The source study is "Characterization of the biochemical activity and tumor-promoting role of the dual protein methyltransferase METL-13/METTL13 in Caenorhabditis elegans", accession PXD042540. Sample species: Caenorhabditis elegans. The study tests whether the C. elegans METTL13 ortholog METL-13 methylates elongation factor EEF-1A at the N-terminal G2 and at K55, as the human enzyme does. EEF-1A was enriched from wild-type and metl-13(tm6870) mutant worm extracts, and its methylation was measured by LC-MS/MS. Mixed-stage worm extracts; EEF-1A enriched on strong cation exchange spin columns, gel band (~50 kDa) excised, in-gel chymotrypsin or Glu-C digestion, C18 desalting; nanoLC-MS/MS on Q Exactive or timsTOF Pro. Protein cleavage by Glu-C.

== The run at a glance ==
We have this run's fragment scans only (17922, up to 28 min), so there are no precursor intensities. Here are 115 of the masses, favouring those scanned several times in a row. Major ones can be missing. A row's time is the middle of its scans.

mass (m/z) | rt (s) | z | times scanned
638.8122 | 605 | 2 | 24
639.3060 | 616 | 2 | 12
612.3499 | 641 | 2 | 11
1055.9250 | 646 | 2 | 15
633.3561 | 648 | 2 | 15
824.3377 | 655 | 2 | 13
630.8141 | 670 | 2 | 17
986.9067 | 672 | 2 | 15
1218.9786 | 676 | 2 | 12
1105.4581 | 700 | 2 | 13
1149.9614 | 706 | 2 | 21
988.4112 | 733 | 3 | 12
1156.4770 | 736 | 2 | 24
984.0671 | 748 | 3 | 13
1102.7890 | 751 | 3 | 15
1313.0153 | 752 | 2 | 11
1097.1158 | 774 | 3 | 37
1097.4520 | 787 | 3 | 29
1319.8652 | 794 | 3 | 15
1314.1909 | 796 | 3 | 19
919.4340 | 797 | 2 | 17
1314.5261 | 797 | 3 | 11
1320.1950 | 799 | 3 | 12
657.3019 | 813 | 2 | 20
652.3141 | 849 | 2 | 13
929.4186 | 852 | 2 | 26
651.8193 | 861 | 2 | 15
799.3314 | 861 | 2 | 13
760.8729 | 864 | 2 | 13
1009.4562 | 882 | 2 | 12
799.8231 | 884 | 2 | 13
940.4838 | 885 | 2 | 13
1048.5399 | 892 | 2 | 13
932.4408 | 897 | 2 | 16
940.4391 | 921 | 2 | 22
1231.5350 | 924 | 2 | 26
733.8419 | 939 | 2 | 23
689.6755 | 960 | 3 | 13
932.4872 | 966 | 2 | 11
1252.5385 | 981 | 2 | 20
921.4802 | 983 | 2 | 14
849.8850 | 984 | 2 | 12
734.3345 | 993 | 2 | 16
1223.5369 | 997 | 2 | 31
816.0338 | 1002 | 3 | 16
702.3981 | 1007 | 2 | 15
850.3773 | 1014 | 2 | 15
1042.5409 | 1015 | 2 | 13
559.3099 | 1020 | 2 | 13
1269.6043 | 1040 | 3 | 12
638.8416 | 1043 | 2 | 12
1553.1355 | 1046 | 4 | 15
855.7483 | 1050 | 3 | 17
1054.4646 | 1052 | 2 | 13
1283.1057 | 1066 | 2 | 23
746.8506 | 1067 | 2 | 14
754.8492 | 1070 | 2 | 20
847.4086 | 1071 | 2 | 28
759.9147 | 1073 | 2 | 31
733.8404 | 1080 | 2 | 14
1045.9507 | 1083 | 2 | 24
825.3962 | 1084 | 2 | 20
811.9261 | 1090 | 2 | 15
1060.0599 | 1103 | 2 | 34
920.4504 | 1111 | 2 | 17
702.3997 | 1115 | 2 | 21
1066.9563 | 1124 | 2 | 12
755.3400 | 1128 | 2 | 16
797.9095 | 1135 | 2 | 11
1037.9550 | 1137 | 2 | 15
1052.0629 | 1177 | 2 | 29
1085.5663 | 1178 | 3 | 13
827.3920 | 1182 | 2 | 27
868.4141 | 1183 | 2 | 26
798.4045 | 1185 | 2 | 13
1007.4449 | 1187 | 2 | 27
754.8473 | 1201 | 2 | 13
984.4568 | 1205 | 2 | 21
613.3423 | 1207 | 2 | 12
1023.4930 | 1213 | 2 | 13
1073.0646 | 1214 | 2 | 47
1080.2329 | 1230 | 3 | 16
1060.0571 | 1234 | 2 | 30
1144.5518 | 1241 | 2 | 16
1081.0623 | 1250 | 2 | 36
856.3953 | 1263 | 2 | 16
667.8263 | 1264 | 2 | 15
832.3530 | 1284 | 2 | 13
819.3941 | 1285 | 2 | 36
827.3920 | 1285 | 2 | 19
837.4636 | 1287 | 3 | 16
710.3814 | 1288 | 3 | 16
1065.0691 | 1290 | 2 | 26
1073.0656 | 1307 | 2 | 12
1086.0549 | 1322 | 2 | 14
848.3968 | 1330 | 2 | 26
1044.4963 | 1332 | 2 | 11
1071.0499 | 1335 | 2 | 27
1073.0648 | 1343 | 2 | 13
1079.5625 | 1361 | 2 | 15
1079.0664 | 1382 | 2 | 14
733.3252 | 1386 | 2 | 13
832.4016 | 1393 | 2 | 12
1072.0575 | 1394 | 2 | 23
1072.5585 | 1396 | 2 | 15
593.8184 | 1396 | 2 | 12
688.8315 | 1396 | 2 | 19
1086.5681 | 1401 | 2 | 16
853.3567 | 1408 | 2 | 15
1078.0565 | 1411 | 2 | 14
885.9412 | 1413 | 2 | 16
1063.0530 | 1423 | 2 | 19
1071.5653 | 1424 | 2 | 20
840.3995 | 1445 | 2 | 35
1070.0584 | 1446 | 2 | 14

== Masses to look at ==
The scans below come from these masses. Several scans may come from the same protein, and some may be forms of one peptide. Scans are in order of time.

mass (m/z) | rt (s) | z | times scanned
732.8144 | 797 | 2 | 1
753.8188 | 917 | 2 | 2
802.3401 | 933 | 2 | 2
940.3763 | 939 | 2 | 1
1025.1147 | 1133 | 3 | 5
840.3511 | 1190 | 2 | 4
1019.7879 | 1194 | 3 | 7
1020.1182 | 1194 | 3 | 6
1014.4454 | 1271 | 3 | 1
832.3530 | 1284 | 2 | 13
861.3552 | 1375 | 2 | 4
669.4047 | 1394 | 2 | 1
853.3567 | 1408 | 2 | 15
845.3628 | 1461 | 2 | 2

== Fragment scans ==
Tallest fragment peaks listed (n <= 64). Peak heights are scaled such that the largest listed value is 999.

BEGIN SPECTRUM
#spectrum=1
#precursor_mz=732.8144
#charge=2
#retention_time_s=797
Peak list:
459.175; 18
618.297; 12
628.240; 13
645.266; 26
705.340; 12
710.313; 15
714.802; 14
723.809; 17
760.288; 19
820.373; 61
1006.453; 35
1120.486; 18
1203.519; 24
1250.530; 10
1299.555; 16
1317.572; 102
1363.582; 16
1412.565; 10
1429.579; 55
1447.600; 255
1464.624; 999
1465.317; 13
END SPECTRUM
Possible sequences:
- TNENWDSDKLNE (prob. 0.99)
Protein: Zinc finger CCCH domain-containing protein 15 homolog (F27D4.4, Q93618)
Peak assignments: b4+ (459.18) | y5+ (618.30) | b5-NH3+ (628.24) | b5+ (645.27) | y6+ (705.34) | precursor-H2O++ (723.81) | b6+ (760.29) | y7+ (820.37) | y8+ (1006.45) | y9+ (1120.49) | b10+ (1203.52) | b11-H2O+ (1299.56) | b11+ (1317.57) | y11+ (1363.58) | precursor+ (1464.62)

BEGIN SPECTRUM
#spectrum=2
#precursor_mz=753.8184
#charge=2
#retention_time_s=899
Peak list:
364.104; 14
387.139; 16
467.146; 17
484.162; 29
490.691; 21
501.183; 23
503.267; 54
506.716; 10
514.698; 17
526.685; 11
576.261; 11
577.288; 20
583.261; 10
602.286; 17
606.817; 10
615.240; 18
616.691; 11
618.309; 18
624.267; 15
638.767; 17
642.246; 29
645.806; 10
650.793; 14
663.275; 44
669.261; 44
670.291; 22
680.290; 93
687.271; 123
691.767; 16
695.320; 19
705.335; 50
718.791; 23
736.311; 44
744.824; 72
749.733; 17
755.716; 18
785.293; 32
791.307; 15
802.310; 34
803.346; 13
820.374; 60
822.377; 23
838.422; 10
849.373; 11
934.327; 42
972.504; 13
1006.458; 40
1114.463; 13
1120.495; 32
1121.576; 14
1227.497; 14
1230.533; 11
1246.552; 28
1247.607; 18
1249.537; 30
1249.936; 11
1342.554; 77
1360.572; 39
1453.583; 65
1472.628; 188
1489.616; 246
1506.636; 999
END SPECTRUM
Against scan 1, the neutral mass is about 42.01 Da heavier. Shared peaks include scan 1's y5+, y6+, y7+, y8+ and y9+. Shifted by that mass: that scan's b5+ to 687.27, b6+ to 802.31.
Possible sequences:
- [Acetyl]-TNENWDSDKLNE (prob. 0.85)
Protein: Zinc finger CCCH domain-containing protein 15 homolog (F27D4.4, Q93618)
Peak assignments: b4-NH3+ (484.16) | y5+ (618.31) | b5-H2O+ (669.26) | b11++ (680.29) | b5+ (687.27) | y6+ (705.34) | precursor-H2O++ (744.82) | b6+ (802.31) | y7-NH3+ (803.35) | y7+ (820.37) | y8+ (1006.46) | b9-H2O+ (1114.46) | y9+ (1120.50) | y10+ (1249.54) | b11-NH3+ (1342.55) | precursor+ (1506.64)

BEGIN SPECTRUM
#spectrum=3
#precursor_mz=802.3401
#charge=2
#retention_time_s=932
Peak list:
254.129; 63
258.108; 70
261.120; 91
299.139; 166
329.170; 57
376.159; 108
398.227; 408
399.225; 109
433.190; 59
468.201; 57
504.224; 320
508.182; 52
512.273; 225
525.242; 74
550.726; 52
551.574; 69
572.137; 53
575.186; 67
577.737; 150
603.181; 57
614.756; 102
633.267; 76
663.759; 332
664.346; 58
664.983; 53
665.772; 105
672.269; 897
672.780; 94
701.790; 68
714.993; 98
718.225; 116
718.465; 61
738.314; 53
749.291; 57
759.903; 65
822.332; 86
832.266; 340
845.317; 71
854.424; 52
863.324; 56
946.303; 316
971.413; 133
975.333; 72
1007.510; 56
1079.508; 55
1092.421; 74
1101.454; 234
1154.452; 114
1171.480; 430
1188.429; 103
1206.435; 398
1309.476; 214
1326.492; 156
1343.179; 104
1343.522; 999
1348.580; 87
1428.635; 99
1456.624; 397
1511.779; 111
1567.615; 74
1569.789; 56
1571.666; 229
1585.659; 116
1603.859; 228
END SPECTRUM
Possible sequences:
- ANLVNNDDDEAGDIE (prob. 0.99)
Protein: Zinc finger CCCH domain-containing protein 15 homolog (F27D4.4, Q93618)
Peak assignments: int. EAG (258.11) | y4+ (433.19) | y5+ (504.22) | b5+ (512.27) | y6+ (633.27) | y8-H2O+ (845.32) | y8+ (863.32) | b9+ (971.41) | b11-NH3+ (1154.45) | b11+ (1171.48) | y11-H2O+ (1188.43) | y11+ (1206.44) | b13-NH3+ (1326.49) | b13+ (1343.52) | b14+ (1456.62)

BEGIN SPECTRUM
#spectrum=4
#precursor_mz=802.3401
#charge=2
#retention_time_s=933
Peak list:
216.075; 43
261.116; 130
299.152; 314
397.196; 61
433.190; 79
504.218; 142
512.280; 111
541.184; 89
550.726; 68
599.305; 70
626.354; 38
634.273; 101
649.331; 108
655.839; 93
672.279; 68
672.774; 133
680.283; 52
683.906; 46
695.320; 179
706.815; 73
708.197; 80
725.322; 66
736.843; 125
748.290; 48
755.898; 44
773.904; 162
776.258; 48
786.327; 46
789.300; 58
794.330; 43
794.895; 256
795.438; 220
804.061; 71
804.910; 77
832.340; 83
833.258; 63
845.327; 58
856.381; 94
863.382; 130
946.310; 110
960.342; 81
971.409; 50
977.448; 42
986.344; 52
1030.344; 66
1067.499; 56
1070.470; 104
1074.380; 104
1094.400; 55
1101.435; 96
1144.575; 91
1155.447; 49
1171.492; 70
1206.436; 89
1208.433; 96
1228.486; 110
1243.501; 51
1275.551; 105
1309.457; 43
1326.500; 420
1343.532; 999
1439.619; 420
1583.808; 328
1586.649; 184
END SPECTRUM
The same precursor as scan 3 and at about the same time. Shared peaks include scan 3's b5+, b9+, b11+, b13+, y4+ and y11+.
Possible sequences:
- ANLVNNDDDEAGDIE (prob. 0.99)
Protein: Zinc finger CCCH domain-containing protein 15 homolog (F27D4.4, Q93618)
Peak assignments: y4+ (433.19) | b5+ (512.28) | y7+ (748.29) | y8-H2O+ (845.33) | b8+ (856.38) | y9-H2O+ (960.34) | b9+ (971.41) | y10-H2O+ (1074.38) | b11+ (1171.49) | y11+ (1206.44) | b12+ (1228.49) | b13-NH3+ (1326.50) | b13+ (1343.53) | b14-NH3+ (1439.62)

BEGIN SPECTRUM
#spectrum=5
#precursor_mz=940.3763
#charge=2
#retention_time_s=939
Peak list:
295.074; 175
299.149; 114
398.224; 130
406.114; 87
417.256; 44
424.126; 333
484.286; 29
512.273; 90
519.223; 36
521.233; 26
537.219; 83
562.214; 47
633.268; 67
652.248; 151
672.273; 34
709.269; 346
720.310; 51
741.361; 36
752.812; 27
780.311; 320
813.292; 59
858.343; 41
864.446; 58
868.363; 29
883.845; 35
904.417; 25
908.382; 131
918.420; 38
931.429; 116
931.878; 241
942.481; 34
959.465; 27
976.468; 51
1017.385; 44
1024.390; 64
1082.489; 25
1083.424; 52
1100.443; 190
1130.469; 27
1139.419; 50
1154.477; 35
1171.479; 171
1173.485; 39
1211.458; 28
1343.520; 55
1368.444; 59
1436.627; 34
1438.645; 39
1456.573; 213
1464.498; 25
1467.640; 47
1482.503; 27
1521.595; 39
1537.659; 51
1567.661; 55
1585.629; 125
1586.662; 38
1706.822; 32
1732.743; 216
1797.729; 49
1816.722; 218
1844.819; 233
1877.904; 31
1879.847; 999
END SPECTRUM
Compared with scan 3, this peptide measures about 276.07 Da heavier. Shared peaks include that scan's b5+, b11+ and b13+. Moved by the same mass: scan 3's y4+ to 709.27 (y6+ here), y5+ to 780.31 (y7+ here), y8+ to 1139.42 (y10+ here), y11+ to 1482.50 (y13+ here).
Possible sequences:
- ANLVNNDDDEAGDIEM[Oxidation]E (prob. 0.99)
Protein: Zinc finger CCCH domain-containing protein 15 homolog (F27D4.4, Q93618)
Peak assignments: a5+ (484.29) | b5+ (512.27) | y4+ (537.22) | y5+ (652.25) | y6+ (709.27) | b7+ (741.36) | y7+ (780.31) | precursor-CH4SO++ (908.38) | precursor-NH3++ (931.88) | y9+ (1024.39) | b10-NH3+ (1083.42) | b10+ (1100.44) | y10+ (1139.42) | b11-NH3+ (1154.48) | b11+ (1171.48) | b12-NH3+ (1211.46) | b13+ (1343.52) | y13-H2O+ (1464.50) | y13+ (1482.50) | b15-H2O+ (1567.66)

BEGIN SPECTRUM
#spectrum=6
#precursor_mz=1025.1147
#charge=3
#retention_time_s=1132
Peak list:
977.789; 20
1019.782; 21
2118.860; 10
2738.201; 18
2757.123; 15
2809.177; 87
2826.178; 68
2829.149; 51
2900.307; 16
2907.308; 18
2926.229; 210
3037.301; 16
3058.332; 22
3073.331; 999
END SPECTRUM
Possible sequences:
- IDANFFKFDGM[Oxidation]DDELTDQM[Oxidation]SKSSTAVE (prob. 0.60)
Protein: Zinc finger CCCH domain-containing protein 15 homolog (F27D4.4, Q93618), if the peptide is right
Peak assignments: b18+ (2118.86) | b24-H2O+ (2738.20) | y24-NH3+ (2757.12) | b25-H2O+ (2809.18) | b26+ (2926.23) | precursor+ (3073.33)

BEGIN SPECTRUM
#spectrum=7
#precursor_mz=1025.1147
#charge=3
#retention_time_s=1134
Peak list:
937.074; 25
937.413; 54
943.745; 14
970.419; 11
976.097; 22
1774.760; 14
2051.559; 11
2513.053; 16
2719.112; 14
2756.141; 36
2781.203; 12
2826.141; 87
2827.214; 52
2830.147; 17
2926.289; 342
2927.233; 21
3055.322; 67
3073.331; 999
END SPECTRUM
Possible sequences:
- IDANFFKFDGM[Oxidation]DDELTDQM[Oxidation]SKSSTAVE (prob. 0.60)
Protein: Zinc finger CCCH domain-containing protein 15 homolog (F27D4.4, Q93618), if the peptide is right
Peak assignments: y9-H2O+ (937.41) | b15+ (1774.76) | y22+ (2513.05) | b24+ (2756.14) | y25-CH4SO+ (2781.20) | b25+ (2827.21) | b26+ (2926.29) | precursor+ (3073.33)

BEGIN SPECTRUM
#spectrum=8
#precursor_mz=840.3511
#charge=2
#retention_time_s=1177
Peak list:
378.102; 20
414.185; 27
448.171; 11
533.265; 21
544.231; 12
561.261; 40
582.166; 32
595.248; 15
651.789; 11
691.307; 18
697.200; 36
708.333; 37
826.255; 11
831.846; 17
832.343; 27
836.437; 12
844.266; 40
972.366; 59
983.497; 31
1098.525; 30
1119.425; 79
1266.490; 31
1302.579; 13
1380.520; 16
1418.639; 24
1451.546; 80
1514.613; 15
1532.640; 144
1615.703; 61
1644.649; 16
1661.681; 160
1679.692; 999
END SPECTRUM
Possible sequences:
- IDANFFKFDGM[Oxidation]DDE (prob. 0.99)
Protein: Zinc finger CCCH domain-containing protein 15 homolog (F27D4.4, Q93618)
Peak assignments: b5-NH3+ (544.23) | b5+ (561.26) | y5+ (582.17) | b11++ (651.79) | b6-NH3+ (691.31) | y6+ (697.20) | b6+ (708.33) | y7-H2O+ (826.26) | precursor-NH3++ (831.85) | precursor-NH3++ isotope (832.34) | b7+ (836.44) | y7+ (844.27) | y8+ (972.37) | b8+ (983.50) | b9+ (1098.53) | y9+ (1119.43) | y10+ (1266.49) | b11+ (1302.58) | y11+ (1380.52) | b13-H2O+ (1514.61) | b13+ (1532.64) | precursor+ (1679.69)

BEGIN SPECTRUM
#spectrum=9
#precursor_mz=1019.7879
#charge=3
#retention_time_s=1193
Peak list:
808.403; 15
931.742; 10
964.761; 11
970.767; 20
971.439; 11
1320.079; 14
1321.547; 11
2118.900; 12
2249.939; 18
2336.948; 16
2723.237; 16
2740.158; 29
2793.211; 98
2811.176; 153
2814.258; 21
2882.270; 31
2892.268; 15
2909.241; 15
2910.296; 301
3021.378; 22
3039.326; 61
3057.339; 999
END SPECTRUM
Possible sequences:
- IDANFFKFDGM[Oxidation]DDELTDQMSKSSTAVE (prob. 0.70)
- IDANFFKFDGMDDELTDQM[Oxidation]SKSSTAVE (prob. 0.20)
The fragments leave the site open.
Protein: Zinc finger CCCH domain-containing protein 15 homolog (F27D4.4, Q93618)
Peak assignments (top candidate): y8+ (808.40) | b23++ (1320.08) | b18+ (2118.90) | b19+ (2249.94) | b20+ (2336.95) | b24+ (2740.16) | b25-H2O+ (2793.21) | b25+ (2811.18) | a26+ (2882.27) | b26-H2O+ (2892.27) | b26+ (2910.30) | precursor+ (3057.34)

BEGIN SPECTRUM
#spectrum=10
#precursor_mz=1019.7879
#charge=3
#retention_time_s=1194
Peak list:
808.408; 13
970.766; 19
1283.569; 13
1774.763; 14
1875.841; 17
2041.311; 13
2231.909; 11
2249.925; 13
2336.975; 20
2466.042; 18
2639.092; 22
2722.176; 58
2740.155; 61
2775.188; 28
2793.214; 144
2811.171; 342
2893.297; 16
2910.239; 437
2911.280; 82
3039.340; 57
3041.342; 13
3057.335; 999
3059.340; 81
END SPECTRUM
Possible sequences:
- IDANFFKFDGM[Oxidation]DDELTDQMSKSSTAVE (prob. 0.90)
Protein: Zinc finger CCCH domain-containing protein 15 homolog (F27D4.4, Q93618)
Peak assignments: y8+ (808.41) | y12+ (1283.57) | b15+ (1774.76) | b16+ (1875.84) | b19-H2O+ (2231.91) | b19+ (2249.93) | b20+ (2336.98) | b23+ (2639.09) | b24-H2O+ (2722.18) | b24+ (2740.16) | b25-H2O+ (2793.21) | b25+ (2811.17) | b26-NH3+ (2893.30) | b26+ (2910.24)

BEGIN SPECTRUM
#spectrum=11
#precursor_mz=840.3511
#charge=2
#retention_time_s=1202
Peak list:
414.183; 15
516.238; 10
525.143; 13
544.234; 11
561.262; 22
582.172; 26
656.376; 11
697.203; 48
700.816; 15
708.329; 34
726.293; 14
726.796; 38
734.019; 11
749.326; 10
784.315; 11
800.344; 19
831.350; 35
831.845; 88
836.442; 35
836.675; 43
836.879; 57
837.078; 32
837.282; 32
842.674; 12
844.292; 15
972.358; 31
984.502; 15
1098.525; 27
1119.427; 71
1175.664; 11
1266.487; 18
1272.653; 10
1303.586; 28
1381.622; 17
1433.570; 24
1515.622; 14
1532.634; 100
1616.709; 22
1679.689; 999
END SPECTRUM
Same precursor as scan 8 and at about the same time. The peaks in common include that scan's b7+, b9+, b13+, y5+, y6+, y8+, y9+ and y10+.
Possible sequences:
- IDANFFKFDGM[Oxidation]DDE (prob. 0.99)
Protein: Zinc finger CCCH domain-containing protein 15 homolog (F27D4.4, Q93618)
Peak assignments: y4+ (525.14) | b5-NH3+ (544.23) | b5+ (561.26) | y5+ (582.17) | y6+ (697.20) | b6+ (708.33) | y12++ (726.29) | precursor-H2O++ (831.35) | precursor-NH3++ (831.85) | b7+ (836.44) | y8+ (972.36) | b9+ (1098.53) | y9+ (1119.43) | y10+ (1266.49) | y12-H2O+ (1433.57) | b13-NH3+ (1515.62) | b13+ (1532.63) | precursor+ (1679.69)

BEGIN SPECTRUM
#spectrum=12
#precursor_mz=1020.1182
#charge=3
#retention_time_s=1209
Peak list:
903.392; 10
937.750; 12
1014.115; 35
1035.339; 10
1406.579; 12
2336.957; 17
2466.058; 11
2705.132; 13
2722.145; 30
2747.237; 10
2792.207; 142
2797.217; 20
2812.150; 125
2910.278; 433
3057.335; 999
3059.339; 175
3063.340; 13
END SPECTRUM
Possible sequences: unknown

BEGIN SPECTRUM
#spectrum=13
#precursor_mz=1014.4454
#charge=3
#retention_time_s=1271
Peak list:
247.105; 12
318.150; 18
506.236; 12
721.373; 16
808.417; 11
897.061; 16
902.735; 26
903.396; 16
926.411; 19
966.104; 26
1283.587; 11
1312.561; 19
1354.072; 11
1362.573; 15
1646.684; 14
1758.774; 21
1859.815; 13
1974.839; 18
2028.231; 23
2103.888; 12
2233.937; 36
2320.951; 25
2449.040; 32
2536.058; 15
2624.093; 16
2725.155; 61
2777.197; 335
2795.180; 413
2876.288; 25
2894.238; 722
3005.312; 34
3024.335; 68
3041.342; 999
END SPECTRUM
Against scan 10, the neutral mass is about 16.03 Da lighter. Recurring here: that scan's y8+ and y12+. Shifted by that mass: scan 10's b16+ to 1859.82, b19+ to 2233.94, b20+ to 2320.95, b25+ to 2795.18, b26+ to 2894.24.
Possible sequences:
- IDANFFKFDGMDDELTDQMSKSSTAVE (prob. 0.90)
Protein: Zinc finger CCCH domain-containing protein 15 homolog (F27D4.4, Q93618)
Peak assignments: y5+ (506.24) | y7+ (721.37) | y8+ (808.42) | y12+ (1283.59) | b24-NH3++ (1354.07) | b24++ (1362.57) | b15+ (1758.77) | b16+ (1859.82) | b17+ (1974.84) | b19+ (2233.94) | b20+ (2320.95) | b21+ (2449.04) | b22+ (2536.06) | y24-NH3+ (2725.16) | b25-H2O+ (2777.20) | b25+ (2795.18) | b26-H2O+ (2876.29) | b26+ (2894.24)

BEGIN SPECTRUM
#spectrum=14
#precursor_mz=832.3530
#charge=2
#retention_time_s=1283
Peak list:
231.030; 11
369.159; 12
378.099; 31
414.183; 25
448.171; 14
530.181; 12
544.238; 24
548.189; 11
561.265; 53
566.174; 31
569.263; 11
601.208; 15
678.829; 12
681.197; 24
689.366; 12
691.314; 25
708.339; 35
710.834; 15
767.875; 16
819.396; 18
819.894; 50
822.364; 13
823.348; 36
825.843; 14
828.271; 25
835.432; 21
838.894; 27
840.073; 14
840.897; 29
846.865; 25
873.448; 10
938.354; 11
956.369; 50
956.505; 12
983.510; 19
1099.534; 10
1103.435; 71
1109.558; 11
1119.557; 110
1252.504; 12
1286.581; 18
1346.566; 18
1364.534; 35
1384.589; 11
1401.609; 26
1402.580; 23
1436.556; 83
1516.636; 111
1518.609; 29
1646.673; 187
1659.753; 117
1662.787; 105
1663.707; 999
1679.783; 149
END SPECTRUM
Relative to scan 8, the neutral mass is about 16.00 Da lighter. Shared peaks include that scan's b5+, b6+ and b8+. Shifted by that mass: scan 8's b11+ to 1286.58, b13+ to 1516.64, y5+ to 566.17, y6+ to 681.20, y7+ to 828.27.
Possible sequences:
- IDANFFKFDGMDDE (prob. 0.99)
Protein: Zinc finger CCCH domain-containing protein 15 homolog (F27D4.4, Q93618)
Peak assignments: b5-NH3+ (544.24) | b5+ (561.27) | y5+ (566.17) | b10-H2O++ (569.26) | y6+ (681.20) | b6-NH3+ (691.31) | b6+ (708.34) | b7-NH3+ (819.40) | precursor-H2O++ (823.35) | y7+ (828.27) | y8-H2O+ (938.35) | y8+ (956.37) | b8+ (983.51) | y9+ (1103.44) | b11+ (1286.58) | y11+ (1364.53) | b12-NH3+ (1384.59) | b12+ (1401.61) | b13+ (1516.64)

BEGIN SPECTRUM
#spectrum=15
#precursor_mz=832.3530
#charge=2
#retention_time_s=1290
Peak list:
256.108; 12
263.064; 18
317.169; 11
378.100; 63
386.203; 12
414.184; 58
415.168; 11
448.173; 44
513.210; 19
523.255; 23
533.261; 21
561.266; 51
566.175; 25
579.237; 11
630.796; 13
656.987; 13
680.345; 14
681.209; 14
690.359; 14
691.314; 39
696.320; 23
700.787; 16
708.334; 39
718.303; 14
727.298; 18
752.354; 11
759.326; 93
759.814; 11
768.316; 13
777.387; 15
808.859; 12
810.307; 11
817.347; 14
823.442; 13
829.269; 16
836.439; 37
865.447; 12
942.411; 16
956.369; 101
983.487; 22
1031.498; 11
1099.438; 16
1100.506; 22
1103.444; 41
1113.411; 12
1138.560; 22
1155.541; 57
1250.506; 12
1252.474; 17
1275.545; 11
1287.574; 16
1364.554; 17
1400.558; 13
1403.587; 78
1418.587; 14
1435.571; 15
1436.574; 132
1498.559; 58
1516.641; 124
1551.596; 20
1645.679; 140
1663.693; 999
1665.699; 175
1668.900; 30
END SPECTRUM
Same precursor as scan 14 and at about the same time. Recurring here: that scan's b5+, b6+, b13+, y5+, y6+, y8+, y9+ and y11+.
Possible sequences:
- IDANFFKFDGMDDE (prob. 0.99)
Protein: Zinc finger CCCH domain-containing protein 15 homolog (F27D4.4, Q93618)
Peak assignments: b5+ (561.27) | y5+ (566.18) | a6+ (680.35) | y6+ (681.21) | b6-NH3+ (691.31) | b6+ (708.33) | y12++ (718.30) | b7+ (836.44) | y8+ (956.37) | b8+ (983.49) | y9+ (1103.44) | b10+ (1155.54) | y10+ (1250.51) | y11+ (1364.55) | y12+ (1435.57) | b13+ (1516.64) | precursor+ (1663.69)

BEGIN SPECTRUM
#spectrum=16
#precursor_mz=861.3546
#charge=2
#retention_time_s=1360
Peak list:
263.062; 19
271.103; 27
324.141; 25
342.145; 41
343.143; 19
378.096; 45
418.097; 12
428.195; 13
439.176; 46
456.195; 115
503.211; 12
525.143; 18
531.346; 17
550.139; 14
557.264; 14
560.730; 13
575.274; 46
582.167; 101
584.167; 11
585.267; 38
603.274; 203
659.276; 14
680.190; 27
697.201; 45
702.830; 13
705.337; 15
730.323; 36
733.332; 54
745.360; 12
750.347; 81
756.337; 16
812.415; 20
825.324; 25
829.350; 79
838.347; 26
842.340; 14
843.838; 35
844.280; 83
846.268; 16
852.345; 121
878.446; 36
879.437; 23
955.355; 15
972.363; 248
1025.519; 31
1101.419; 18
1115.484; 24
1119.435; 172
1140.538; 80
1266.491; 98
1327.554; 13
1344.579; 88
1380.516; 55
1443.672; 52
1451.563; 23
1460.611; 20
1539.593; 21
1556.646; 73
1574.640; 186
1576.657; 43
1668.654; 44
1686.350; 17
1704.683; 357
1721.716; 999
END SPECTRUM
Relative to scan 8, this peptide measures about 42.01 Da heavier. Recurring here: that scan's y5+, y6+, y7+, y8+, y9+, y10+ and y11+. Shifted by that mass: scan 8's b5+ to 603.27, b6+ to 750.35, b7+ to 878.45, b8+ to 1025.52, b9+ to 1140.54.
Possible sequences:
- [Acetyl]-IDANFFKFDGM[Oxidation]DDE (prob. 0.65)
Protein: Zinc finger CCCH domain-containing protein 15 homolog (F27D4.4, Q93618), if the peptide is right
Peak assignments: int. M[Oxidation]DD (378.10) | b4-NH3+ (439.18) | y4+ (525.14) | y5+ (582.17) | b5-H2O+ (585.27) | b5+ (603.27) | y6+ (697.20) | b12++ (730.32) | b6-NH3+ (733.33) | b6+ (750.35) | precursor-CH4SO++ (829.35) | y7+ (844.28) | precursor-H2O++ (852.35) | b7+ (878.45) | y8+ (972.36) | b8+ (1025.52) | y9-H2O+ (1101.42) | y9+ (1119.44) | b9+ (1140.54) | y10+ (1266.49) | b11-NH3+ (1327.55) | b11+ (1344.58) | y11+ (1380.52) | y12+ (1451.56) | b13-H2O+ (1556.65) | b13+ (1574.64)

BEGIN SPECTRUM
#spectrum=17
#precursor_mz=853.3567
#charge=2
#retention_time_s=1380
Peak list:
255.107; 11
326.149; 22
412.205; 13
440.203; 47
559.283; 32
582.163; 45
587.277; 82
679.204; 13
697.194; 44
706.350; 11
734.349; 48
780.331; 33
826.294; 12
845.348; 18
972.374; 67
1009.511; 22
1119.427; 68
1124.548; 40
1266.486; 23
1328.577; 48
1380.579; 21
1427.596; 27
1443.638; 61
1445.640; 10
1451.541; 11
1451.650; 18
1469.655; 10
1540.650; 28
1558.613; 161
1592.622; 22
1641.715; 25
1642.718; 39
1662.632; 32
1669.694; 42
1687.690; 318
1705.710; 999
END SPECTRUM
Compared with scan 8, this peptide measures about 26.01 Da heavier. Recurring here: scan 8's y5+, y6+, y8+, y9+ and y10+. Moved by the same mass: scan 8's b5+ to 587.28, b6+ to 734.35, b8+ to 1009.51, b9+ to 1124.55, b11+ to 1328.58.
Possible sequences:
- [Delta:H(2)C(2)]-IDANFFKFDGM[Oxidation]DDE (prob. 0.55)
Protein: Zinc finger CCCH domain-containing protein 15 homolog (F27D4.4, Q93618), if the peptide is right
Peak assignments: a5+ (559.28) | y5+ (582.16) | b5+ (587.28) | y6+ (697.19) | a6+ (706.35) | b6+ (734.35) | y8+ (972.37) | b8+ (1009.51) | y9+ (1119.43) | b9+ (1124.55) | y10+ (1266.49) | b11+ (1328.58) | b12+ (1443.64) | b13-H2O+ (1540.65) | precursor+ (1705.71)

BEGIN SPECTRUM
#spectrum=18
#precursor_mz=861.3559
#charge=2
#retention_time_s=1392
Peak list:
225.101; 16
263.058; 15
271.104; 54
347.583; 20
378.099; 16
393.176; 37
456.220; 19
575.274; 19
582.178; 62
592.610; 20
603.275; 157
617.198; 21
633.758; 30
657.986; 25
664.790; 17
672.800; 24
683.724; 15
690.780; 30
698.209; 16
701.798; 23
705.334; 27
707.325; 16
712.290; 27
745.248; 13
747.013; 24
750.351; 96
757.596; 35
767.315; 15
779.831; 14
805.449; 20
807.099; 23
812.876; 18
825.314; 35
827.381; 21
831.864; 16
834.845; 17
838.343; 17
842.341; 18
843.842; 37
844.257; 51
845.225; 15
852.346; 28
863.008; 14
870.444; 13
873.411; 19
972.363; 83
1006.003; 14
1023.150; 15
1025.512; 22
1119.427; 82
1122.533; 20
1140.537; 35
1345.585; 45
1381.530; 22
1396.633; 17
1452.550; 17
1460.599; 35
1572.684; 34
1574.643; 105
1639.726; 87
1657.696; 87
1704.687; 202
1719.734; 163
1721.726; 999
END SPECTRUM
Relative to scan 8, the neutral mass is about 42.01 Da heavier. Shared peaks include that scan's y5+, y7+, y8+ and y9+. Moved by the same mass, divided by the ion's charge: that scan's b5+ to 603.28, b6+ to 750.35, b8+ to 1025.51, b9+ to 1140.54, b11++ to 672.80.
Possible sequences:
- [Acetyl]-IDANFFKFDGM[Oxidation]DDE (prob. 0.85)
Protein: Zinc finger CCCH domain-containing protein 15 homolog (F27D4.4, Q93618)
Peak assignments: int. M[Oxidation]DD (378.10) | y5+ (582.18) | b5+ (603.28) | y10++ (633.76) | b11++ (672.80) | y11++ (690.78) | b6+ (750.35) | y7+ (844.26) | precursor-H2O++ (852.35) | y8+ (972.36) | b8+ (1025.51) | y9+ (1119.43) | b9-H2O+ (1122.53) | b9+ (1140.54) | b13+ (1574.64)

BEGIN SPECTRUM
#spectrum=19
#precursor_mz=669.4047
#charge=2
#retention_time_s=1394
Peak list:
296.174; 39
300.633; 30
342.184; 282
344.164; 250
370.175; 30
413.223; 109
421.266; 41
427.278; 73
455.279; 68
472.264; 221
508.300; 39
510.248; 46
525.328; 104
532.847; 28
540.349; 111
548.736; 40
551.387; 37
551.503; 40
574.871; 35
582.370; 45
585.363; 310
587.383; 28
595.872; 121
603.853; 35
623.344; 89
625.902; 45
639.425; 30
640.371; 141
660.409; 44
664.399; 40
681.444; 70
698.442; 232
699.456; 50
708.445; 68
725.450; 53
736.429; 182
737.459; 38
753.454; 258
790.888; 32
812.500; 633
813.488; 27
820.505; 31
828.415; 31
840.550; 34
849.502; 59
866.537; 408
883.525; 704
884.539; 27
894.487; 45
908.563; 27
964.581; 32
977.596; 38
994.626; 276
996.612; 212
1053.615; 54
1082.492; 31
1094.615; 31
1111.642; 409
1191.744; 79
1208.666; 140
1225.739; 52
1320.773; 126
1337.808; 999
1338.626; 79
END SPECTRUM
Possible sequences:
- LLDIANLLKPVE (prob. 0.99)
Protein: Zinc finger CCCH domain-containing protein 15 homolog (F27D4.4, Q93618)
Peak assignments: b4+ (455.28) | y5+ (585.36) | b11++ (595.87) | y11-H2O++ (603.85) | b6-NH3+ (623.34) | b6+ (640.37) | precursor-H2O++ (660.41) | y6+ (698.44) | b7-NH3+ (736.43) | b7+ (753.45) | y7+ (812.50) | b8-NH3+ (849.50) | b8+ (866.54) | y8+ (883.53) | b9-NH3+ (977.60) | b9+ (994.63) | y9+ (996.61) | y10-NH3+ (1094.62) | y10+ (1111.64) | precursor+ (1337.81)

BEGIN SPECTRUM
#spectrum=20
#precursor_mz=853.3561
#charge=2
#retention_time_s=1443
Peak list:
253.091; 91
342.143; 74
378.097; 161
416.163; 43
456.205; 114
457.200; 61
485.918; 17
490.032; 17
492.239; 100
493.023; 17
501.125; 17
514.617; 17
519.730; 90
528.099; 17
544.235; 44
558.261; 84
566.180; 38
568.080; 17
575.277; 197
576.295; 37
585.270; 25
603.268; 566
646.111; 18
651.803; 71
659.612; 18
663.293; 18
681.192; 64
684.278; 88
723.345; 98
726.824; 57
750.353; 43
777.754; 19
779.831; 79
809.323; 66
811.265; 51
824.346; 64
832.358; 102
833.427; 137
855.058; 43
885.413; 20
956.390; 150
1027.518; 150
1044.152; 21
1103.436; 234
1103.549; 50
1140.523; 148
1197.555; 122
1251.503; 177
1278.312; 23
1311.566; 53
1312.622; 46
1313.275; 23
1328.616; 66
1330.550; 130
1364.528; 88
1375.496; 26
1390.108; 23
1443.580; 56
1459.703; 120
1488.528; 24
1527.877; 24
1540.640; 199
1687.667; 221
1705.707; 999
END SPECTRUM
Against scan 18, this peptide measures about 16.00 Da lighter. Shared peaks include that scan's b5+, b6+ and b9+. Moved by the same mass: that scan's y5+ to 566.18, y9+ to 1103.44.
Possible sequences:
- [Acetyl]-IDANFFKFDGMDDE (prob. 0.85)
Protein: Zinc finger CCCH domain-containing protein 15 homolog (F27D4.4, Q93618)
Peak assignments: b4+ (456.21) | y5+ (566.18) | a5+ (575.28) | b5-H2O+ (585.27) | b5+ (603.27) | y6+ (681.19) | b6+ (750.35) | b13++ (779.83) | y9+ (1103.44) | b9+ (1140.52) | b10+ (1197.56) | b11-NH3+ (1311.57) | b11+ (1328.62) | y11+ (1364.53) | b13-H2O+ (1540.64) | precursor+ (1705.71)

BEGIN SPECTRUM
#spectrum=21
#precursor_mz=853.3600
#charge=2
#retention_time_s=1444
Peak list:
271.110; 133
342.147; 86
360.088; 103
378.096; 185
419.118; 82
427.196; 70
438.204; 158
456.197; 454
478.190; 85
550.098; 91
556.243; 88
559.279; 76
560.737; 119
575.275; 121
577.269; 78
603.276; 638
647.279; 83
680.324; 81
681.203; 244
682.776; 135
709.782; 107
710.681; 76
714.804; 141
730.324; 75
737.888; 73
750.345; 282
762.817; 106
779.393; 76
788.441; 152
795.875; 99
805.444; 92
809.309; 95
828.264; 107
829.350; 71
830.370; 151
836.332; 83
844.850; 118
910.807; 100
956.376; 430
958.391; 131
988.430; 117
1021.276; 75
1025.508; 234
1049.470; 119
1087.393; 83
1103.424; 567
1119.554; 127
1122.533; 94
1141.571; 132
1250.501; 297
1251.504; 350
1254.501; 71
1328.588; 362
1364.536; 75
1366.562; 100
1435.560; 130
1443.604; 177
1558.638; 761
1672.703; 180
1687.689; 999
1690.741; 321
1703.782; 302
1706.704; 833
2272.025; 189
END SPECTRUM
Same precursor as scan 20 and at about the same time. Recurring here: that scan's b5+, b6+, b11+, y6+, y9+ and y11+.
Possible sequences:
- [Acetyl]-IDANFFKFDGMDDE (prob. 0.75)
Protein: Zinc finger CCCH domain-containing protein 15 homolog (F27D4.4, Q93618), if the peptide is right
Peak assignments: int. DGMD (419.12) | b4-H2O+ (438.20) | b5+ (603.28) | y6+ (681.20) | y11++ (682.78) | y12-NH3++ (709.78) | b6+ (750.35) | y7+ (828.26) | precursor-NH3++ (844.85) | y8+ (956.38) | b8+ (1025.51) | y9+ (1103.42) | b9-H2O+ (1122.53) | y10+ (1250.50) | y10+ isotope (1251.50) | b11+ (1328.59) | y11+ (1364.54) | y12+ (1435.56) | b12+ (1443.60) | b13+ (1558.64)

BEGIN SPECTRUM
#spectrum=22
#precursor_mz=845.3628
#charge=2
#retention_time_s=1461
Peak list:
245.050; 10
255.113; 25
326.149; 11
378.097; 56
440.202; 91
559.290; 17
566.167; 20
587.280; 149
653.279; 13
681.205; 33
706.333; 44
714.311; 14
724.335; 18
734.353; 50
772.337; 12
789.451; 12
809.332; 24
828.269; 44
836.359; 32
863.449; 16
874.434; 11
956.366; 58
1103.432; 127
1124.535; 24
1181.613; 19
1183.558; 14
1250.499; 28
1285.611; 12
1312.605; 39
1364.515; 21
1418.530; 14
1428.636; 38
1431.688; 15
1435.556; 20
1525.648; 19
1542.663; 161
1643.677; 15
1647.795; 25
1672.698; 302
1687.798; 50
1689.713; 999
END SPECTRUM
Against scan 14, this peptide measures about 26.02 Da heavier. The peaks in common include scan 14's y5+, y6+, y7+, y8+ and y9+. Shifted by that mass: that scan's b5+ to 587.28, b6+ to 734.35, b11+ to 1312.61, b13+ to 1542.66.
Possible sequences:
- [Delta:H(2)C(2)]-IDANFFKFDGMDDE (prob. 0.85)
Protein: Zinc finger CCCH domain-containing protein 15 homolog (F27D4.4, Q93618)
Peak assignments: a5+ (559.29) | y5+ (566.17) | b5+ (587.28) | y6+ (681.21) | b12++ (714.31) | b6+ (734.35) | y7+ (828.27) | precursor-H2O++ (836.36) | y8+ (956.37) | y9+ (1103.43) | b9+ (1124.54) | y10+ (1250.50) | b11+ (1312.61) | y12-NH3+ (1418.53) | y12+ (1435.56) | b13-NH3+ (1525.65) | b13+ (1542.66) | precursor+ (1689.71)

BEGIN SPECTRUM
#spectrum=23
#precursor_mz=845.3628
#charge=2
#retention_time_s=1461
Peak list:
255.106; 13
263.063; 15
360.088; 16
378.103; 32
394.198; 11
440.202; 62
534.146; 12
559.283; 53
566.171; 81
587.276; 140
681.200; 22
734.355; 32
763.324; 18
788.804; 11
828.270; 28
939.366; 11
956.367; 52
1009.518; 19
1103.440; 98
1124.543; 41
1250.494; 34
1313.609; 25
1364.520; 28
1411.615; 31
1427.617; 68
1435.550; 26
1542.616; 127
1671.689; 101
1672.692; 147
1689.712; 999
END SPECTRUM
The same precursor as scan 22 and at about the same time. Recurring here: scan 22's b6+, b9+, y5+, y6+, y7+, y8+, y9+ and y10+.
Possible sequences:
- [Delta:H(2)C(2)]-IDANFFKFDGMDDE (prob. 0.80)
Protein: Zinc finger CCCH domain-containing protein 15 homolog (F27D4.4, Q93618), if the peptide is right
Peak assignments: a5+ (559.28) | y5+ (566.17) | b5+ (587.28) | y6+ (681.20) | b6+ (734.36) | b13-NH3++ (763.32) | y7+ (828.27) | y8+ (956.37) | b8+ (1009.52) | y9+ (1103.44) | b9+ (1124.54) | y10+ (1250.49) | y11+ (1364.52) | b12+ (1427.62) | precursor+ (1689.71)

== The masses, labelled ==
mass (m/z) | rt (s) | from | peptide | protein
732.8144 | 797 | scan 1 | TNENWDSDKLNE | F27D4.4
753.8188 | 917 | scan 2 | [Acetyl]-TNENWDSDKLNE | F27D4.4
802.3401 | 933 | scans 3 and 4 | ANLVNNDDDEAGDIE | F27D4.4
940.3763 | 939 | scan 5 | ANLVNNDDDEAGDIEM[Oxidation]E | F27D4.4
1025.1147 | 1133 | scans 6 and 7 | IDANFFKFDGM[Oxidation]DDELTDQM[Oxidation]SKSSTAVE (uncertain) | F27D4.4, if the peptide is right
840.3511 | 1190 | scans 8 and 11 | IDANFFKFDGM[Oxidation]DDE | F27D4.4
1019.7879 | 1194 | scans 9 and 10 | IDANFFKFDGM[Oxidation]DDELTDQMSKSSTAVE | F27D4.4
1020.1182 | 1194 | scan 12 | unknown | -
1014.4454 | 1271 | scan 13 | IDANFFKFDGMDDELTDQMSKSSTAVE | F27D4.4
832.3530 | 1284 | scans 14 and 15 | IDANFFKFDGMDDE | F27D4.4
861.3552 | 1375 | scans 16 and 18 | [Acetyl]-IDANFFKFDGM[Oxidation]DDE | F27D4.4
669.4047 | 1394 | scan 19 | LLDIANLLKPVE | F27D4.4
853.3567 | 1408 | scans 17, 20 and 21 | [Acetyl]-IDANFFKFDGMDDE | F27D4.4
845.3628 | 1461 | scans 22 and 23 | [Delta:H(2)C(2)]-IDANFFKFDGMDDE | F27D4.4

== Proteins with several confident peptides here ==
- Scans 1, 2, 3, 4, 5, 8, 9, 10, 11, 13, 14, 15, 18, 19, 20 and 22: 6 peptides of Zinc finger CCCH domain-containing protein 15 homolog (F27D4.4, Q93618). These scans cover residues 71-82, 140-151, 289-305 and 318-344 of its 374 residues. Scans 6, 7, 16, 17, 21 and 23 may belong here too.